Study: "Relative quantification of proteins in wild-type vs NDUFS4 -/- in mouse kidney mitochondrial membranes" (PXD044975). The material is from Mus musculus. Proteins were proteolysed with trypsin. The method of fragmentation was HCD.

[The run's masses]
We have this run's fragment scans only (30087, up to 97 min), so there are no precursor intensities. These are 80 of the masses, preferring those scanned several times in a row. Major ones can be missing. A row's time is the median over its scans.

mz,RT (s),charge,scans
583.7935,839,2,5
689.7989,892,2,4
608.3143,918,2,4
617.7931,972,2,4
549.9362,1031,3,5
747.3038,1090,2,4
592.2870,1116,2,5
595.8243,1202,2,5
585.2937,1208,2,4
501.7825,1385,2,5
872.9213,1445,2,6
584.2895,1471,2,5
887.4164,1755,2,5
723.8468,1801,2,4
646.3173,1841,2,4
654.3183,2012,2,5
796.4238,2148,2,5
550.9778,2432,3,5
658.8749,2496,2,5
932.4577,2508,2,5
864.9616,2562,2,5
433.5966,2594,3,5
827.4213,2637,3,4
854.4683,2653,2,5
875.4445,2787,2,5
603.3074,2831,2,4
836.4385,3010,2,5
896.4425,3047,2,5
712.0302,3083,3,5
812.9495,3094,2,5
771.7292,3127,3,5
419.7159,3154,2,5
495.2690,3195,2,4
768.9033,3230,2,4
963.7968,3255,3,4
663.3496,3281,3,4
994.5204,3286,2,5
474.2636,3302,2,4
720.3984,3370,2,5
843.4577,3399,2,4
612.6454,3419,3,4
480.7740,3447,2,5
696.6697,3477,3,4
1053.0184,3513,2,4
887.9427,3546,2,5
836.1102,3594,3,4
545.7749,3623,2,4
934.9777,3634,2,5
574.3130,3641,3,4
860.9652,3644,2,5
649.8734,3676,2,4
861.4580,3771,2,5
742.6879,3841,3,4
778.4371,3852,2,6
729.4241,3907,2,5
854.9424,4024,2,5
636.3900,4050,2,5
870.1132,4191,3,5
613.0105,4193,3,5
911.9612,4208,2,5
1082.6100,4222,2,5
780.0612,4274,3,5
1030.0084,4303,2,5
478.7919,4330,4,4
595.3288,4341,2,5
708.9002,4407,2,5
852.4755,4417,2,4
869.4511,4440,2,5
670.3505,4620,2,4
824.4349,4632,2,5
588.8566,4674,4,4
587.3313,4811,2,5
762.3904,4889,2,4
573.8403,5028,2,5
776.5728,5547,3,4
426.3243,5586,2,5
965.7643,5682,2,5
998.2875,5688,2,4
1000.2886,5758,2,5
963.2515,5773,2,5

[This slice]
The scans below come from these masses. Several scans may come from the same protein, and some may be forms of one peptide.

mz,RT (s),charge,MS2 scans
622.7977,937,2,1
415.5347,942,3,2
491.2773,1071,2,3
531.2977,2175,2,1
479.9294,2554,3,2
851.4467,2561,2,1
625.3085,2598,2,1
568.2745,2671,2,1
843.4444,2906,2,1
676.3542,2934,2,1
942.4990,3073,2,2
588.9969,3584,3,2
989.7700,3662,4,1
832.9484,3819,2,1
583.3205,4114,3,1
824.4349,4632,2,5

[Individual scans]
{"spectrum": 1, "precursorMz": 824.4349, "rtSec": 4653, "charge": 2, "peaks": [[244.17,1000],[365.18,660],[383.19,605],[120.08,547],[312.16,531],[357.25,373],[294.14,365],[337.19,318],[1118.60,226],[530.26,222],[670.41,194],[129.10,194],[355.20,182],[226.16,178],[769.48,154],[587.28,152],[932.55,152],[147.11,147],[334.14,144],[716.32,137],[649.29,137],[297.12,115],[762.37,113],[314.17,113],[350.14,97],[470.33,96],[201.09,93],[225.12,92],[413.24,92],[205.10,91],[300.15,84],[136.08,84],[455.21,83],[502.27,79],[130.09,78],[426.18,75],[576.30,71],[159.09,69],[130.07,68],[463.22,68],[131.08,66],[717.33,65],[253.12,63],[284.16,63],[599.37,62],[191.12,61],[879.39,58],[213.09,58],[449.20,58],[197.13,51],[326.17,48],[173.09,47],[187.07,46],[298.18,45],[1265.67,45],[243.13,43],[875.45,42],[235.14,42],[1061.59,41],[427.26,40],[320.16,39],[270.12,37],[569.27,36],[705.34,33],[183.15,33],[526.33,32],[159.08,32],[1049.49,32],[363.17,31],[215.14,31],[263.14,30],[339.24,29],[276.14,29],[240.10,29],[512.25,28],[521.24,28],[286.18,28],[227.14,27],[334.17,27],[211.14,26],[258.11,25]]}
Matches:
1. [Gln->pyro-Glu]-QLSAFGEYVAEILPK (prob. 99%)
Fragment matches:
m/z 120.08: imm(F)
m/z 129.10: y1-H2O
m/z 130.09: y1-NH3
m/z 131.08: internal SA-CO
m/z 136.08: imm(Y)
m/z 147.11: y1
m/z 159.08: internal SA
m/z 173.09: internal AE-CO
m/z 183.15: internal LP-CO
m/z 187.07: internal GE
m/z 197.13: a2
m/z 201.09: internal AE
m/z 205.10: internal FG
m/z 211.14: internal LP
m/z 215.14: internal EI-CO
m/z 225.12: b2
m/z 226.16: y2-H2O
m/z 227.14: y2-NH3
m/z 235.14: internal YV-CO
m/z 243.13: internal EI
m/z 244.17: y2
m/z 263.14: internal YV
m/z 276.14: internal AFG
m/z 284.16: a3
m/z 294.14: b3-H2O
m/z 300.15: internal VAE
m/z 312.16: b3
m/z 314.17: internal AEI
m/z 334.14: internal FGE
m/z 334.17: internal YVA
m/z 339.24: y3-H2O
m/z 350.14: internal GEY
m/z 355.20: a4
m/z 357.25: y3
m/z 363.17: internal SAFG
m/z 365.18: b4-H2O
m/z 383.19: b4
m/z 413.24: internal VAEI
m/z 427.26: internal AEIL
m/z 449.20: internal GEYV
m/z 463.22: internal EYVA
m/z 470.33: y4
m/z 512.25: b5-H2O
m/z 530.26: b5
m/z 569.27: b6-H2O
m/z 587.28: b6
m/z 599.37: y5
m/z 670.41: y6
m/z 716.32: b7
m/z 769.48: y7
m/z 879.39: b8
m/z 932.55: y8
m/z 1049.49: b10
m/z 1061.59: y9
m/z 1118.60: y10
m/z 1265.67: y11

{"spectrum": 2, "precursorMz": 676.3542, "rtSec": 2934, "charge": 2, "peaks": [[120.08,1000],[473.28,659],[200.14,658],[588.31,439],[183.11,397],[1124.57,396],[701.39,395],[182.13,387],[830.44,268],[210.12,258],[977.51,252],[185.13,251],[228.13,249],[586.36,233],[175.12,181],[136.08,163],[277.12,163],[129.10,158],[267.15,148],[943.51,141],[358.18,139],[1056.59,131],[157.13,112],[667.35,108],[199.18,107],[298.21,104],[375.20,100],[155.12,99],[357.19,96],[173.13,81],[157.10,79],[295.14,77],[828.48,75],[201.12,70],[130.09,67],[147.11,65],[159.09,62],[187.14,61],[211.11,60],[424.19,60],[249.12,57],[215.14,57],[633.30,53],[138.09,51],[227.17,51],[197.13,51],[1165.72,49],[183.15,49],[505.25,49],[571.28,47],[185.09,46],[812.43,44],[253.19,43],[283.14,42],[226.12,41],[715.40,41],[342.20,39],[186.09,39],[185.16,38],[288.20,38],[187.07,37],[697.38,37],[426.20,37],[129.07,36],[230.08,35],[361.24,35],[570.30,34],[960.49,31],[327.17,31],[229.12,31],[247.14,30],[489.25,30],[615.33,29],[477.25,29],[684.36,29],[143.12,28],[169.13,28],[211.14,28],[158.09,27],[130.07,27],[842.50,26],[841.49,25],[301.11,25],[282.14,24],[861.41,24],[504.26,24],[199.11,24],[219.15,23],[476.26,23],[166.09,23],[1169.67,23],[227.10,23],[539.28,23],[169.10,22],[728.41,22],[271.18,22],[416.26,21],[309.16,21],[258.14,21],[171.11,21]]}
Matches: unidentified

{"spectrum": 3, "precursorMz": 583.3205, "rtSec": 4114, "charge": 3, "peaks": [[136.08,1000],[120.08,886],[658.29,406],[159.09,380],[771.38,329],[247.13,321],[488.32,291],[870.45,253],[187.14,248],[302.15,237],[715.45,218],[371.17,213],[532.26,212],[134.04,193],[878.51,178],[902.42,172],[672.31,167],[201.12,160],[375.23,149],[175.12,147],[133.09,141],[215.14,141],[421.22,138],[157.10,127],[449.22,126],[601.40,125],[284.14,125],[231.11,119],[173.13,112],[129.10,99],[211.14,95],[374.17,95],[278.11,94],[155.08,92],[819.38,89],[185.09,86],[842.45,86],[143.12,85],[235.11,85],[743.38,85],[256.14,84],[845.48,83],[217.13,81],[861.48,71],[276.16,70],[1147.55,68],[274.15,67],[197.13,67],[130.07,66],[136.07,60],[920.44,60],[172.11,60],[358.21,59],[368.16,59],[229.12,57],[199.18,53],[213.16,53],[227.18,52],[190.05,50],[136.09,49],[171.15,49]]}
Matches:
1. [Gln->pyro-Glu]-QNRFEIVYNLLSLR (prob. 99%)
Fragment matches:
m/z 120.08: imm(F)
m/z 136.08: imm(Y)
m/z 173.13: internal LS-CO
m/z 175.12: y1
m/z 199.18: internal LL-CO
m/z 201.12: internal LS
m/z 213.16: internal IV
m/z 227.18: internal LL
m/z 278.11: internal YN
m/z 375.23: y3
m/z 488.32: y4
m/z 601.40: y5
m/z 658.29: b5
m/z 715.45: y6
m/z 743.38: a6
m/z 771.38: b6
m/z 842.45: a7
m/z 861.48: y7-NH3
m/z 870.45: b7
m/z 878.51: y7
m/z 1147.55: b9

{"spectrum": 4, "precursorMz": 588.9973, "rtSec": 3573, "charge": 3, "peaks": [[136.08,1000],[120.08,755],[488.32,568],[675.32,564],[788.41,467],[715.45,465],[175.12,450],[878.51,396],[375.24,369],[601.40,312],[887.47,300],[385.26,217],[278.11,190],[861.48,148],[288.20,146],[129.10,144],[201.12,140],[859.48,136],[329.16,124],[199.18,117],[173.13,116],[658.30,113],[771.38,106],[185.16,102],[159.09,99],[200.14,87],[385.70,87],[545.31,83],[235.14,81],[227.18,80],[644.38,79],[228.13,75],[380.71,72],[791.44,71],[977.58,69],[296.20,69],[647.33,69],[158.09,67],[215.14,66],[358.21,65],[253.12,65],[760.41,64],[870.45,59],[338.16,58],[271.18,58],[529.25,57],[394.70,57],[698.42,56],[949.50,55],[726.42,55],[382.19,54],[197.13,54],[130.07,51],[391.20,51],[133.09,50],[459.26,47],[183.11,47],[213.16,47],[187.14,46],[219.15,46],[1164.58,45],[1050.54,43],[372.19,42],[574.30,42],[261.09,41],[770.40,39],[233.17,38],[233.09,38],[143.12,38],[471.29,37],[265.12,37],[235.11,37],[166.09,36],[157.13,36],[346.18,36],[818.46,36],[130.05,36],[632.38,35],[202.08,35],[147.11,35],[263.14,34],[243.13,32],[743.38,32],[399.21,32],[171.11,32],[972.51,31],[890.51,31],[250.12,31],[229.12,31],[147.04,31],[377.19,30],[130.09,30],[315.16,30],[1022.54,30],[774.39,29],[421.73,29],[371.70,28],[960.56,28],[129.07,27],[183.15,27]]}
Against scan 3, the neutral mass is about 17.03 Da heavier. Shared peaks include that scan's y1, y3, y4, y5, y6 and y7. Moved by the same mass: scan 3's b5 to 675.32, b6 to 788.41, b7 to 887.47, b9 to 1164.58.
Matches:
1. QNRFEIVYNLLSLR (prob. 99%)
Fragment matches:
m/z 120.08: imm(F)
m/z 136.08: imm(Y)
m/z 158.09: y1-NH3
m/z 173.13: internal LS-CO
m/z 175.12: y1
m/z 183.11: internal LS-H2O
m/z 185.16: internal IV-CO
m/z 199.18: internal LL-CO
m/z 200.14: internal NL-CO
m/z 201.12: internal LS
m/z 213.16: internal IV
m/z 215.14: internal EI-CO
m/z 227.18: internal LL
m/z 228.13: internal NL
m/z 235.14: internal VY-CO
m/z 243.13: internal EI
m/z 250.12: internal YN-CO
m/z 263.14: internal VY
m/z 271.18: y2-NH3
m/z 278.11: internal YN
m/z 288.20: y2
m/z 329.16: b5-H2O++
m/z 338.16: b5++
m/z 358.21: y3-NH3
m/z 375.24: y3
m/z 377.19: internal VYN
m/z 382.19: b3-NH3
m/z 385.70: b6-H2O++
m/z 391.20: internal YNL
m/z 394.70: b6++
m/z 399.21: b3
m/z 471.29: y4-NH3
m/z 488.32: y4
m/z 529.25: b4-NH3
m/z 601.40: y5
m/z 658.30: b5-NH3
m/z 675.32: b5
m/z 698.42: y6-NH3
m/z 715.45: y6
m/z 760.41: a6
m/z 770.40: b6-H2O
m/z 771.38: b6-NH3
m/z 788.41: b6
m/z 859.48: a7
m/z 861.48: y7-NH3
m/z 870.45: b7-NH3
m/z 878.51: y7
m/z 887.47: b7
m/z 977.58: y8
m/z 1022.54: a8
m/z 1050.54: b8
m/z 1164.58: b9

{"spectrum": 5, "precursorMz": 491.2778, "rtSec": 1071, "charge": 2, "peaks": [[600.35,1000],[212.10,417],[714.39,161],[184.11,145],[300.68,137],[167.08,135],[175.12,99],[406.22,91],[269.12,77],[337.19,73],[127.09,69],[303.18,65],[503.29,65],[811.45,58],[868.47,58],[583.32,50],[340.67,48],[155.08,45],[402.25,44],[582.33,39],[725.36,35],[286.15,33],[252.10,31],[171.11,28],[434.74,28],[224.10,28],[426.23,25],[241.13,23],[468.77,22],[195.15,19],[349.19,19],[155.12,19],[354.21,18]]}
Matches:
1. LGPNPTVQR (prob. 99%)
Fragment matches:
m/z 127.09: internal GP-CO
m/z 155.08: internal GP
m/z 171.11: b2
m/z 175.12: y1
m/z 184.11: internal PN-CO
m/z 212.10: internal PN
m/z 269.12: internal GPN
m/z 286.15: y2-NH3
m/z 300.68: y5++
m/z 303.18: y2
m/z 349.19: y6-NH3++
m/z 402.25: y3
m/z 406.22: y7++
m/z 426.23: y8-NH3++
m/z 434.74: y8++
m/z 503.29: y4
m/z 582.33: y5-H2O
m/z 583.32: y5-NH3
m/z 600.35: y5
m/z 714.39: y6
m/z 811.45: y7
m/z 868.47: y8

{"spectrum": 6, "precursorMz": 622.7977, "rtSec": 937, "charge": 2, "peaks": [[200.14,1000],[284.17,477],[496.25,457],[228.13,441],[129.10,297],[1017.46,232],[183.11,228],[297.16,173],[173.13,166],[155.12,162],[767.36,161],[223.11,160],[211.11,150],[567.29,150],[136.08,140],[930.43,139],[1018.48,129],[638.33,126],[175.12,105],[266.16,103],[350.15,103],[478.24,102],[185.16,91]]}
Matches:
1. NLSYEAAPDHK (prob. 99%)
Fragment matches:
m/z 129.10: y1-H2O
m/z 136.08: imm(Y)
m/z 200.14: a2
m/z 211.11: b2-NH3
m/z 228.13: b2
m/z 266.16: y2-H2O
m/z 284.17: y2
m/z 297.16: b3-H2O
m/z 350.15: internal PDH
m/z 478.24: y4-H2O
m/z 496.25: y4
m/z 567.29: y5
m/z 638.33: y6
m/z 767.36: y7
m/z 930.43: y8
m/z 1017.46: y9

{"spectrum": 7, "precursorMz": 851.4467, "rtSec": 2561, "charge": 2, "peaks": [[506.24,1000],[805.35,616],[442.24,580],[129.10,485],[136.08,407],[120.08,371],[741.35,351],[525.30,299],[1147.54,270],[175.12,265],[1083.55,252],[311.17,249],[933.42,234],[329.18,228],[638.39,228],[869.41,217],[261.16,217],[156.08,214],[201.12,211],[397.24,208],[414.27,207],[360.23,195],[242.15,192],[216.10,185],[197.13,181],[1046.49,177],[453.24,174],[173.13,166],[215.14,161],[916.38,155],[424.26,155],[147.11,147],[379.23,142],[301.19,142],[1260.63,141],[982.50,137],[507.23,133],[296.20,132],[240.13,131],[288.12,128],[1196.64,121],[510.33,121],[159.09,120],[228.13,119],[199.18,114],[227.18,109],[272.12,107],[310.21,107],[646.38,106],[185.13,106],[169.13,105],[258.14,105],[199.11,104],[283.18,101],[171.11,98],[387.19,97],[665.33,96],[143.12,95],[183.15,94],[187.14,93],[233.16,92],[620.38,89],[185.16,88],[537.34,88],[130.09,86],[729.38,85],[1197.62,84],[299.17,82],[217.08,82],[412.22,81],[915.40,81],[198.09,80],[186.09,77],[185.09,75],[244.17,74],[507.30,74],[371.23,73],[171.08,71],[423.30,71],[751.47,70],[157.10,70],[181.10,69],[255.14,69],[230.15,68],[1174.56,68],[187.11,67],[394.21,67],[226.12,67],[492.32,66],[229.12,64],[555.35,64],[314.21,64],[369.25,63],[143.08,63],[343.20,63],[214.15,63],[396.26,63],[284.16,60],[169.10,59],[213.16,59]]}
Matches:
1. AGSLLLTIQPSDPM[Oxidation]SR (prob. 99%)
Fragment matches:
m/z 175.12: y1
m/z 198.09: b3-H2O
m/z 216.10: b3
m/z 240.13: internal GSL-H2O
m/z 258.14: internal GSL
m/z 296.20: internal SLL-H2O
m/z 301.19: a4
m/z 311.17: b4-H2O
m/z 314.21: internal SLL
m/z 329.18: b4
m/z 343.20: internal TIQ
m/z 371.23: internal GSLL
m/z 424.26: b5-H2O
m/z 442.24: y4-CH4SO
m/z 506.24: y4
m/z 537.34: b6-H2O
m/z 555.35: b6
m/z 638.39: b7-H2O
m/z 741.35: y7-CH4SO
m/z 751.47: b8-H2O
m/z 805.35: y7
m/z 869.41: y8-CH4SO
m/z 915.40: y8-H2O
m/z 916.38: y8-NH3
m/z 933.42: y8
m/z 982.50: y9-CH4SO
m/z 1046.49: y9
m/z 1083.55: y10-CH4SO
m/z 1147.54: y10
m/z 1260.63: y11

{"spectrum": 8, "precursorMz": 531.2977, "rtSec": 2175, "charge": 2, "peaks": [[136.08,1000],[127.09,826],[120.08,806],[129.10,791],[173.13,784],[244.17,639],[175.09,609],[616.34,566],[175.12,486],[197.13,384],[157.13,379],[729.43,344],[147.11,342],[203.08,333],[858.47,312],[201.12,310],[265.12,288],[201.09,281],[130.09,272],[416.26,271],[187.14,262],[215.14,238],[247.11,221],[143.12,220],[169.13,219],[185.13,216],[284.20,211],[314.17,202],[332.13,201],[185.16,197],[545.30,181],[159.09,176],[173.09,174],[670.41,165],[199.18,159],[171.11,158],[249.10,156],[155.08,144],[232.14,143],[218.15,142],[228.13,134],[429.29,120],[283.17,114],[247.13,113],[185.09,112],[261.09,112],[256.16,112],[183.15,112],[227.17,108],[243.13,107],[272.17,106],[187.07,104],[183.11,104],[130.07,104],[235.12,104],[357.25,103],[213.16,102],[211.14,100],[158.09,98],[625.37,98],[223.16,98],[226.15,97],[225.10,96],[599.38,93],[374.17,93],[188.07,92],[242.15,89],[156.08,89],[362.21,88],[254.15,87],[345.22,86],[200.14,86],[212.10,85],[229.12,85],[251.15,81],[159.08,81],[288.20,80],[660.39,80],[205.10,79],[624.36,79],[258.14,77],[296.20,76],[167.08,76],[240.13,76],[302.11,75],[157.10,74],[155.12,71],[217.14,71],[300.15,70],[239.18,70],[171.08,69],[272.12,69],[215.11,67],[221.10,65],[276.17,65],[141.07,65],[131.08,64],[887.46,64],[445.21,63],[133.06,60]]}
Compared with scan 1, the neutral mass is about 586.27 Da lighter. The peaks in common include that scan's y1, y2, y3, y5 and y6.
Matches:
1. EYVAEILPK (prob. 80%)
2. another sequence or form (prob. 20%)
Fragment matches:
m/z 129.10: y1-H2O
m/z 130.09: y1-NH3
m/z 136.08: imm(Y)
m/z 147.11: y1
m/z 226.15: y2-H2O
m/z 244.17: y2
m/z 265.12: a2
m/z 357.25: y3
m/z 374.17: b3-H2O
m/z 445.21: b4-H2O
m/z 599.38: y5
m/z 670.41: y6

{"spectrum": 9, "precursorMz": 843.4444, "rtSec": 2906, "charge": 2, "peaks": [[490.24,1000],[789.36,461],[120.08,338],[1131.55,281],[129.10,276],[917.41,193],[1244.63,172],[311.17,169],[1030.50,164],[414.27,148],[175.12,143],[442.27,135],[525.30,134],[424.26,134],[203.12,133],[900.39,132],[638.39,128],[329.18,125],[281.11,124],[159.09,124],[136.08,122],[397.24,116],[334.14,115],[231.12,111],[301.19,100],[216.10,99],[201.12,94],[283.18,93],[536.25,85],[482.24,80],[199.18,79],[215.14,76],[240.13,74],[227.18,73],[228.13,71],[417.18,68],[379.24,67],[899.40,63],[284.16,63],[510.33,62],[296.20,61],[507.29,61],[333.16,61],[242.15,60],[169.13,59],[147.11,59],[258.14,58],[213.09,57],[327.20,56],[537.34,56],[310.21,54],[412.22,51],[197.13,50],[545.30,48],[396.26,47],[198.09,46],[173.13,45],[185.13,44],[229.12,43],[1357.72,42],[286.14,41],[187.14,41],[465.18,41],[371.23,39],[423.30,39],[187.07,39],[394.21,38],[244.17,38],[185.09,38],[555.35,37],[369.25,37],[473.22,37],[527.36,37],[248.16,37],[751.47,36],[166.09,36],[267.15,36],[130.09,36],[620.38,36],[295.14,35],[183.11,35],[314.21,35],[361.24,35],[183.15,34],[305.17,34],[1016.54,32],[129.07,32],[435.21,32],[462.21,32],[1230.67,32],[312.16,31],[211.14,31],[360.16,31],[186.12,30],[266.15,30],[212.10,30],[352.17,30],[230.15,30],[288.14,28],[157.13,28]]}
Relative to scan 7, this peptide measures about 16.00 Da lighter. The peaks in common include that scan's b3, b4, b6 and y1. Shifted by that mass: scan 7's y4 to 490.24, y7 to 789.36, y8 to 917.41, y9 to 1030.50, y10 to 1131.55.
Matches:
1. AGSLLLTIQPSDPMSR (prob. 99%)
Fragment matches:
m/z 129.07: b2
m/z 173.13: internal SL-CO
m/z 175.12: y1
m/z 183.11: internal SL-H2O
m/z 185.09: internal PS
m/z 187.14: internal LT-CO
m/z 197.13: internal LT-H2O
m/z 198.09: b3-H2O
m/z 199.18: internal LL-CO
m/z 201.12: internal SL
m/z 213.09: internal DP
m/z 215.14: internal LT
m/z 216.10: b3
m/z 227.18: internal LL
m/z 240.13: internal GSL-H2O
m/z 242.15: internal IQ
m/z 258.14: internal GSL
m/z 296.20: internal SLL-H2O
m/z 301.19: a4
m/z 311.17: b4-H2O
m/z 314.21: internal SLL
m/z 329.18: b4
m/z 371.23: internal GSLL
m/z 414.27: a5
m/z 424.26: b5-H2O
m/z 442.27: b5
m/z 473.22: y4-NH3
m/z 490.24: y4
m/z 527.36: a6
m/z 537.34: b6-H2O
m/z 555.35: b6
m/z 638.39: b7-H2O
m/z 751.47: b8-H2O
m/z 789.36: y7
m/z 899.40: y8-H2O
m/z 900.39: y8-NH3
m/z 917.41: y8
m/z 1030.50: y9
m/z 1131.55: y10
m/z 1244.63: y11
m/z 1357.72: y12

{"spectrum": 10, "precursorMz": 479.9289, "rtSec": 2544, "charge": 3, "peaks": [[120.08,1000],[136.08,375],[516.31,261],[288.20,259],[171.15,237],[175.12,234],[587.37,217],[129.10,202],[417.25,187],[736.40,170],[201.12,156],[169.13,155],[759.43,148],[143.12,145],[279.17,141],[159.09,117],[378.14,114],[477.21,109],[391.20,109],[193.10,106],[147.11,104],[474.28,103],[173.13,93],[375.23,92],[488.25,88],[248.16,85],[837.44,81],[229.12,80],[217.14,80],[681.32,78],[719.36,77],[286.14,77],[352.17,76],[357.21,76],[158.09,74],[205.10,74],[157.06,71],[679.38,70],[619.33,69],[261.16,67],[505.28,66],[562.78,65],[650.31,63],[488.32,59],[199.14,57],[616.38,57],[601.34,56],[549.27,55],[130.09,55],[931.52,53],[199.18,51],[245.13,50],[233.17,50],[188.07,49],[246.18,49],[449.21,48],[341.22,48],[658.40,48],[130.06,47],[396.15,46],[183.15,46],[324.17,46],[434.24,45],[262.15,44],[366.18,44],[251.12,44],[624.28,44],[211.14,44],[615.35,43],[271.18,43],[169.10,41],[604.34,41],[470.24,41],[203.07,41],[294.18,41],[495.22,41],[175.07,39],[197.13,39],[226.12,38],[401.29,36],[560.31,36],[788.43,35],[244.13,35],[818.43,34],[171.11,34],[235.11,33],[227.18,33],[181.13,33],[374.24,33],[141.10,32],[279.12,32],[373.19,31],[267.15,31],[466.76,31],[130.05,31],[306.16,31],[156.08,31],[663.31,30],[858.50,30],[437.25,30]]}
Matches:
1. KDFPLTGYVELR (prob. 99%)
Fragment matches:
m/z 120.08: imm(F)
m/z 136.08: imm(Y)
m/z 158.09: y1-NH3
m/z 175.12: y1
m/z 226.12: b2-H2O
m/z 244.13: b2
m/z 271.18: y2-NH3
m/z 288.20: y2
m/z 373.19: b3-H2O
m/z 391.20: b3
m/z 417.25: y3
m/z 466.76: y8-H2O++
m/z 470.24: b4-H2O
m/z 488.25: b4
m/z 516.31: y4
m/z 601.34: b5
m/z 679.38: y5
m/z 719.36: y6-NH3
m/z 736.40: y6
m/z 837.44: y7

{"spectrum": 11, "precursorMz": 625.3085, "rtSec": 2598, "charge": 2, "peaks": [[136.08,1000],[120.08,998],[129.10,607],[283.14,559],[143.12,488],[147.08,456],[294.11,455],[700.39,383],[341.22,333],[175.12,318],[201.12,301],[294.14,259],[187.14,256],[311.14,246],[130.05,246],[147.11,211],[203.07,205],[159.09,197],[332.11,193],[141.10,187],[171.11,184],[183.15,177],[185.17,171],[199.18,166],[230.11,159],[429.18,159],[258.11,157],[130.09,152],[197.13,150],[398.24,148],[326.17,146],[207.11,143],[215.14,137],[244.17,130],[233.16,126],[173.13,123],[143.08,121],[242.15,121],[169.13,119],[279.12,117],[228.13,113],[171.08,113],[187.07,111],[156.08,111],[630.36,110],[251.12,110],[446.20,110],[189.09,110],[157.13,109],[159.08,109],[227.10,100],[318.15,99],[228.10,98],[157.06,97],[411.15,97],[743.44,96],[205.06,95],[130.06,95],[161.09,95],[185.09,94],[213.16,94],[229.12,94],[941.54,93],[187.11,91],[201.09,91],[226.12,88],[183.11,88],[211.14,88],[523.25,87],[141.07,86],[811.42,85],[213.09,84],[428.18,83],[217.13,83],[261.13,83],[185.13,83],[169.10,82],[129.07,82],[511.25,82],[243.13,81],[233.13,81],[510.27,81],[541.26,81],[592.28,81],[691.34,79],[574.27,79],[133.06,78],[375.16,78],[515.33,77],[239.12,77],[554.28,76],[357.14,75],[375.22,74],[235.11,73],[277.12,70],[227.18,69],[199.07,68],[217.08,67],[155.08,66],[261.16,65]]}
Matches:
1. STGEALVQGLM[Oxidation]GA (prob. 85%)
2. another sequence or form (prob. 15%)
Fragment matches:
m/z 129.07: y2-H2O
m/z 147.08: y2
m/z 161.09: a2
m/z 171.08: b2-H2O
m/z 189.09: b2
m/z 228.10: b3-H2O
m/z 230.11: y3-CH4SO
m/z 294.11: y3
m/z 357.14: b4-H2O
m/z 428.18: b5-H2O
m/z 541.26: b6-H2O
m/z 592.28: y6
m/z 691.34: y7

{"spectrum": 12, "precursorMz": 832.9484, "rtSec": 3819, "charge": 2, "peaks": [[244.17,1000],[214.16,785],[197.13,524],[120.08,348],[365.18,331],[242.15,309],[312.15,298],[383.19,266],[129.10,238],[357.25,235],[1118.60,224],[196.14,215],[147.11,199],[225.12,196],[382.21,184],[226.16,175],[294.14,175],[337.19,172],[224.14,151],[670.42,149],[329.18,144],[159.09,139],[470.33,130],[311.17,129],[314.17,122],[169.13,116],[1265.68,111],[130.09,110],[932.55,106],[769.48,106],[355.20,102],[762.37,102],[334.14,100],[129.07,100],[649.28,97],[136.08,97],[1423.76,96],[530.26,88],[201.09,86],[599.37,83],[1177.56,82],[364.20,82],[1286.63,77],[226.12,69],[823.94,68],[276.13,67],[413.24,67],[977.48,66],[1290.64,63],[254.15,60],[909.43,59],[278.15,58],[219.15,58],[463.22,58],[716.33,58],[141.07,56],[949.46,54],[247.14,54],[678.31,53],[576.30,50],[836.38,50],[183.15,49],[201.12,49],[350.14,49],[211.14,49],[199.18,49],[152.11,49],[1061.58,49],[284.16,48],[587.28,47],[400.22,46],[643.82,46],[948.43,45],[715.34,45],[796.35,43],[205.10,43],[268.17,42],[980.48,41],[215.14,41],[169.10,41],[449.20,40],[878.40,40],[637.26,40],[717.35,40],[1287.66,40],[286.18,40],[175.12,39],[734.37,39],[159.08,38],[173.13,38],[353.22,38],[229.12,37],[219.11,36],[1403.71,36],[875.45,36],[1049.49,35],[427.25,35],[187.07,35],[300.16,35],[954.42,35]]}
Relative to scan 1, this peptide measures about 17.03 Da heavier. The peaks in common include scan 1's y3, y4, y5, y6, y7, y8, y10 and y11. Shifted by that mass: that scan's b2 to 242.15, b3 to 329.18, b4 to 400.22.
Matches:
1. QLSAFGEYVAEILPK (prob. 99%)
Fragment matches:
m/z 120.08: imm(F)
m/z 129.10: y1-H2O
m/z 130.09: y1-NH3
m/z 136.08: imm(Y)
m/z 141.07: internal SA-H2O
m/z 147.11: y1
m/z 159.08: internal SA
m/z 173.13: internal LS-CO
m/z 183.15: internal LP-CO
m/z 187.07: internal GE
m/z 201.09: internal AE
m/z 201.12: internal LS
m/z 205.10: internal FG
m/z 211.14: internal LP
m/z 214.16: a2
m/z 219.11: internal AF
m/z 224.14: b2-H2O
m/z 225.12: b2-NH3
m/z 226.16: y2-H2O
m/z 242.15: b2
m/z 244.17: y2
m/z 276.13: internal AFG
m/z 300.16: internal VAE
m/z 311.17: b3-H2O
m/z 312.15: b3-NH3
m/z 314.17: internal AEI
m/z 329.18: b3
m/z 334.14: internal FGE
m/z 350.14: internal GEY
m/z 357.25: y3
m/z 382.21: b4-H2O
m/z 383.19: b4-NH3
m/z 400.22: b4
m/z 413.24: internal VAEI
m/z 427.25: internal AEIL
m/z 449.20: internal GEYV
m/z 463.22: internal EYVA
m/z 470.33: y4
m/z 530.26: b5-NH3
m/z 587.28: b6-NH3
m/z 599.37: y5
m/z 670.42: y6
m/z 715.34: b7-H2O
m/z 769.48: y7
m/z 823.94: precursor-H2O++
m/z 878.40: b8-H2O
m/z 932.55: y8
m/z 977.48: b9-H2O
m/z 1049.49: b10-NH3
m/z 1118.60: y10
m/z 1177.56: b11-H2O
m/z 1265.68: y11
m/z 1290.64: b12-H2O
m/z 1403.71: b13-H2O
m/z 1423.76: y13

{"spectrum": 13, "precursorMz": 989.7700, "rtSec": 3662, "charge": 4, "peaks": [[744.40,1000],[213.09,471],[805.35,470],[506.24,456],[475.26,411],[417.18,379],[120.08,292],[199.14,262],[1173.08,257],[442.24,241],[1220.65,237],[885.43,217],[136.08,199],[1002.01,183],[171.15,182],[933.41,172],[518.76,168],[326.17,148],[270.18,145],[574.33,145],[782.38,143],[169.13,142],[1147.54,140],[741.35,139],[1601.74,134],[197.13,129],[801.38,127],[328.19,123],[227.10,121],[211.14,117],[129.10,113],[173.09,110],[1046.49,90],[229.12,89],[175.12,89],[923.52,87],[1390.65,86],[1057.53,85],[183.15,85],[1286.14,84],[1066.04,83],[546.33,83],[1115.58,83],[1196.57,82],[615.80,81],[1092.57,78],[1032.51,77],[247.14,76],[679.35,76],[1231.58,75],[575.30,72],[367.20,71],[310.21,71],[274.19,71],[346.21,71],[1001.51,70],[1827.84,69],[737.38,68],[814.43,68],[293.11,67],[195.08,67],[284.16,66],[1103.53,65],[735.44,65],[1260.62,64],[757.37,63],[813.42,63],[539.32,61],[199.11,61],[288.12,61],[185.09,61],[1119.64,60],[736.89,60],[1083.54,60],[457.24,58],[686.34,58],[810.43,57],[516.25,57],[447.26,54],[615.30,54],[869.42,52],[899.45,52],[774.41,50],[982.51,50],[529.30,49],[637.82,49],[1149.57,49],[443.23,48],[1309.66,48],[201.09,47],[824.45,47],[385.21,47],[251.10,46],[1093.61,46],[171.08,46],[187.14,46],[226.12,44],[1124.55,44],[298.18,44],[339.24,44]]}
Compared with scan 7, the neutral mass is about 2254.17 Da heavier. Shared peaks include scan 7's y1, y4, y7, y8, y9, y10 and y11.
Matches:
1. VVAPLKLDQESYETSIPVSTPAGSLLLTIQPSDPM[Oxidation]SR (prob. 90%)
Fragment matches:
m/z 136.08: imm(Y)
m/z 171.15: a2
m/z 175.12: y1
m/z 199.14: b2
m/z 226.12: internal PAG
m/z 270.18: b3
m/z 284.16: internal PVS
m/z 298.18: internal SIP
m/z 310.21: internal IPV
m/z 339.24: internal PLK
m/z 385.21: internal PVST
m/z 442.24: y4-CH4SO
m/z 506.24: y4
m/z 539.32: internal PAGSLL
m/z 736.89: b13++
m/z 741.35: y7-CH4SO
m/z 805.35: y7
m/z 869.42: y8-CH4SO
m/z 933.41: y8
m/z 1046.49: y9
m/z 1083.54: y10-CH4SO
m/z 1093.61: b10
m/z 1147.54: y10
m/z 1260.62: y11

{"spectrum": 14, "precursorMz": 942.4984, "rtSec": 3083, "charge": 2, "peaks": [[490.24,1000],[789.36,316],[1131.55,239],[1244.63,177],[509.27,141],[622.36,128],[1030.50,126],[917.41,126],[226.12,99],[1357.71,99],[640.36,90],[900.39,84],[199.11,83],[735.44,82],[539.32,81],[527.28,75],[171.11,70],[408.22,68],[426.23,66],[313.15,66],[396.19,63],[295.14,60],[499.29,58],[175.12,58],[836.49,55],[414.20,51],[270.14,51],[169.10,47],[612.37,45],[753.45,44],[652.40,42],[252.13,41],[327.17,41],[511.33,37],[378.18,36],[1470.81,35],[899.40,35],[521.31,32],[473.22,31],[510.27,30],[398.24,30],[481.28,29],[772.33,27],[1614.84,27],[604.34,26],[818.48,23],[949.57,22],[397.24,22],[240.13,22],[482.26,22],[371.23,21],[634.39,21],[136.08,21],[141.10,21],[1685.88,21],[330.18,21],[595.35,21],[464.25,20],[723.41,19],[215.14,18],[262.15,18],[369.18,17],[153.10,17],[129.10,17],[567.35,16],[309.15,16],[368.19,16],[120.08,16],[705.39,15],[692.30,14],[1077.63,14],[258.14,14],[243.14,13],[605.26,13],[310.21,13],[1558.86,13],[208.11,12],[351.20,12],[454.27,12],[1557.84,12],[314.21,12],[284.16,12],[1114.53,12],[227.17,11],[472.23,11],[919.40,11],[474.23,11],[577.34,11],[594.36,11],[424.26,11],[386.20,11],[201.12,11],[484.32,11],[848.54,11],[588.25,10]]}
Against scan 9, the neutral mass is about 198.11 Da heavier. The peaks in common include scan 9's y1, y4, y7, y8, y9, y10, y11 and y12. Moved by the same mass: that scan's b2 to 327.17 (b4 here), b3 to 414.20 (b5 here), b4 to 527.28 (b6 here), b5 to 640.36 (b7 here), b6 to 753.45 (b8 here).
Matches:
1. TPAGSLLLTIQPSDPMSR (prob. 99%)
Fragment matches:
m/z 141.10: internal PA-CO
m/z 169.10: internal PA
m/z 171.11: a2
m/z 175.12: y1
m/z 199.11: b2
m/z 201.12: internal SL
m/z 215.14: internal LT
m/z 226.12: internal QP
m/z 227.17: internal LL
m/z 240.13: internal GSL-H2O
m/z 252.13: b3-H2O
m/z 258.14: internal GSL
m/z 262.15: y2
m/z 270.14: b3
m/z 295.14: internal QPS-H2O
m/z 309.15: b4-H2O
m/z 313.15: internal QPS
m/z 314.21: internal SLL
m/z 327.17: b4
m/z 371.23: internal GSLL
m/z 386.20: a5
m/z 396.19: b5-H2O
m/z 414.20: b5
m/z 426.23: internal IQPS
m/z 473.22: y4-NH3
m/z 490.24: y4
m/z 499.29: a6
m/z 509.27: b6-H2O
m/z 527.28: b6
m/z 539.32: internal PAGSLL
m/z 588.25: y5-NH3
m/z 605.26: y5
m/z 612.37: a7
m/z 622.36: b7-H2O
m/z 640.36: b7
m/z 692.30: y6
m/z 735.44: b8-H2O
m/z 753.45: b8
m/z 772.33: y7-NH3
m/z 789.36: y7
m/z 836.49: b9-H2O
m/z 899.40: y8-H2O
m/z 900.39: y8-NH3
m/z 917.41: y8
m/z 949.57: b10-H2O
m/z 1030.50: y9
m/z 1077.63: b11-H2O
m/z 1131.55: y10
m/z 1244.63: y11
m/z 1357.71: y12
m/z 1470.81: y13
m/z 1614.84: y15
m/z 1685.88: y16

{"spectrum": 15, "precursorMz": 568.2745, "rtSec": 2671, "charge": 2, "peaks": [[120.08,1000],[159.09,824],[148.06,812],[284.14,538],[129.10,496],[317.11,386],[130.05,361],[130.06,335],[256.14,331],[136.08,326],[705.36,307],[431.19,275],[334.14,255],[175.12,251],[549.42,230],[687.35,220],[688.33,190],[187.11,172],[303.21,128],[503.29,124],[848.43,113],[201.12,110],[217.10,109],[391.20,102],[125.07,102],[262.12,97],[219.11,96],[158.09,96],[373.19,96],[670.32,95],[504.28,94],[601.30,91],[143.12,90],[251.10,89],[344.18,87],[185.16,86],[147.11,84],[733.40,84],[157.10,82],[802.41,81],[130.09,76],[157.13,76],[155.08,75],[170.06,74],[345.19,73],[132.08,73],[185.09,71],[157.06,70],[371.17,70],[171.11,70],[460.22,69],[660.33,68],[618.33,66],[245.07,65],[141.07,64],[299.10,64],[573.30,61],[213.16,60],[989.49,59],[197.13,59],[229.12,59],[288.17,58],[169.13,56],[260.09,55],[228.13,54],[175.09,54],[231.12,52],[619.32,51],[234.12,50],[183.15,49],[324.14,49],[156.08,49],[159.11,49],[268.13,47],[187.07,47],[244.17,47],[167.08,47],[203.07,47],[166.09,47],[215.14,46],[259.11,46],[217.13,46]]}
Matches:
1. KFDLNSPWE (prob. 99%)
Fragment matches:
m/z 120.08: imm(F)
m/z 130.05: y1-H2O
m/z 148.06: y1
m/z 157.10: internal SP-CO
m/z 159.09: imm(W)
m/z 167.08: internal SP-H2O
m/z 185.09: internal SP
m/z 201.12: internal DL-CO
m/z 228.13: internal LN
m/z 229.12: internal DL
m/z 256.14: internal PW-CO
m/z 284.14: internal PW
m/z 334.14: y2
m/z 344.18: b6-H2O++
m/z 371.17: internal SPW
m/z 373.19: b3-H2O
m/z 391.20: b3
m/z 431.19: y3
m/z 504.28: b4
m/z 601.30: b5-NH3
m/z 618.33: b5
m/z 687.35: b6-H2O
m/z 688.33: b6-NH3
m/z 705.36: b6
m/z 802.41: b7

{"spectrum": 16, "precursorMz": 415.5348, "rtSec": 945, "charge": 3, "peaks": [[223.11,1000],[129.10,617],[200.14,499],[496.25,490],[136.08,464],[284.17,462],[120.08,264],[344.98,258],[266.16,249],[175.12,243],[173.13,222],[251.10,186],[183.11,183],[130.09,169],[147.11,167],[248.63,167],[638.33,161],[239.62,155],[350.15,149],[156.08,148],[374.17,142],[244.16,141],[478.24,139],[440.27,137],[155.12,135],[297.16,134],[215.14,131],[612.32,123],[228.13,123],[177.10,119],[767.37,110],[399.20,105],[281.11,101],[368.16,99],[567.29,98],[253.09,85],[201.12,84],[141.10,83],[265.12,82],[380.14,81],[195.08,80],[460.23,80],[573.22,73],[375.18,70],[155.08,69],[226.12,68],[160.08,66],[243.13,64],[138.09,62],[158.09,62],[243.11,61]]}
The same neutral mass as scan 6, in a different charge state and at about the same time. Shared peaks include that scan's b2, y2, y4, y5, y6 and y7.
Matches:
1. NLSYEAAPDHK (prob. 99%)
Fragment matches:
m/z 129.10: y1-H2O
m/z 130.09: y1-NH3
m/z 136.08: imm(Y)
m/z 147.11: y1
m/z 200.14: a2
m/z 228.13: b2
m/z 239.62: y4-H2O++
m/z 248.63: y4++
m/z 266.16: y2-H2O
m/z 284.17: y2
m/z 297.16: b3-H2O
m/z 350.15: internal PDH
m/z 375.18: y7-H2O++
m/z 380.14: internal SYE
m/z 399.20: y3
m/z 478.24: y4-H2O
m/z 496.25: y4
m/z 567.29: y5
m/z 638.33: y6
m/z 767.37: y7

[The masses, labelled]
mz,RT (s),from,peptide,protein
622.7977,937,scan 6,NLSYEAAPDHK,Cdh16
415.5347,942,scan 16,NLSYEAAPDHK,Cdh16
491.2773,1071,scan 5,LGPNPTVQR,Cdh16
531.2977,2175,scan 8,EYVAEILPK (uncertain),"Ndufs3, if the peptide is right"
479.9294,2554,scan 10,KDFPLTGYVELR,Ndufs3
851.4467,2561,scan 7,AGSLLLTIQPSDPM[Oxidation]SR,Cdh16
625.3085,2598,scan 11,STGEALVQGLM[Oxidation]GA,Coq9
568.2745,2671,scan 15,KFDLNSPWE,Ndufs3
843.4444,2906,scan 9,AGSLLLTIQPSDPMSR,Cdh16
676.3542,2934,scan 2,unknown,-
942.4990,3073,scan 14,TPAGSLLLTIQPSDPMSR,Cdh16
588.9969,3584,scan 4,QNRFEIVYNLLSLR,Ndufs3
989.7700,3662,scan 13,VVAPLKLDQESYETSIPVSTPAGSLLLTIQPSDPM[Oxidation]SR,Cdh16
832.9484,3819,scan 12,QLSAFGEYVAEILPK,Ndufs3
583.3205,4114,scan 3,[Gln->pyro-Glu]-QNRFEIVYNLLSLR,Ndufs3
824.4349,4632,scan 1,[Gln->pyro-Glu]-QLSAFGEYVAEILPK,Ndufs3

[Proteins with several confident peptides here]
- Scans 1, 3, 4, 10, 12 and 15: 4 peptides of NADH dehydrogenase [ubiquinone] iron-sulfur protein 3, mitochondrial (Ndufs3, Q9DCT2). These scans cover residues 56-70, 122-135, 199-210 and 231-239 of its 263 residues. Scan 8 may belong here too.
- Scans 5, 6, 7, 9, 13, 14 and 16: 5 peptides of Cadherin-16 (Cdh16, O88338). These scans cover residues 519-529, 560-596 and 708-716 of its 830 residues.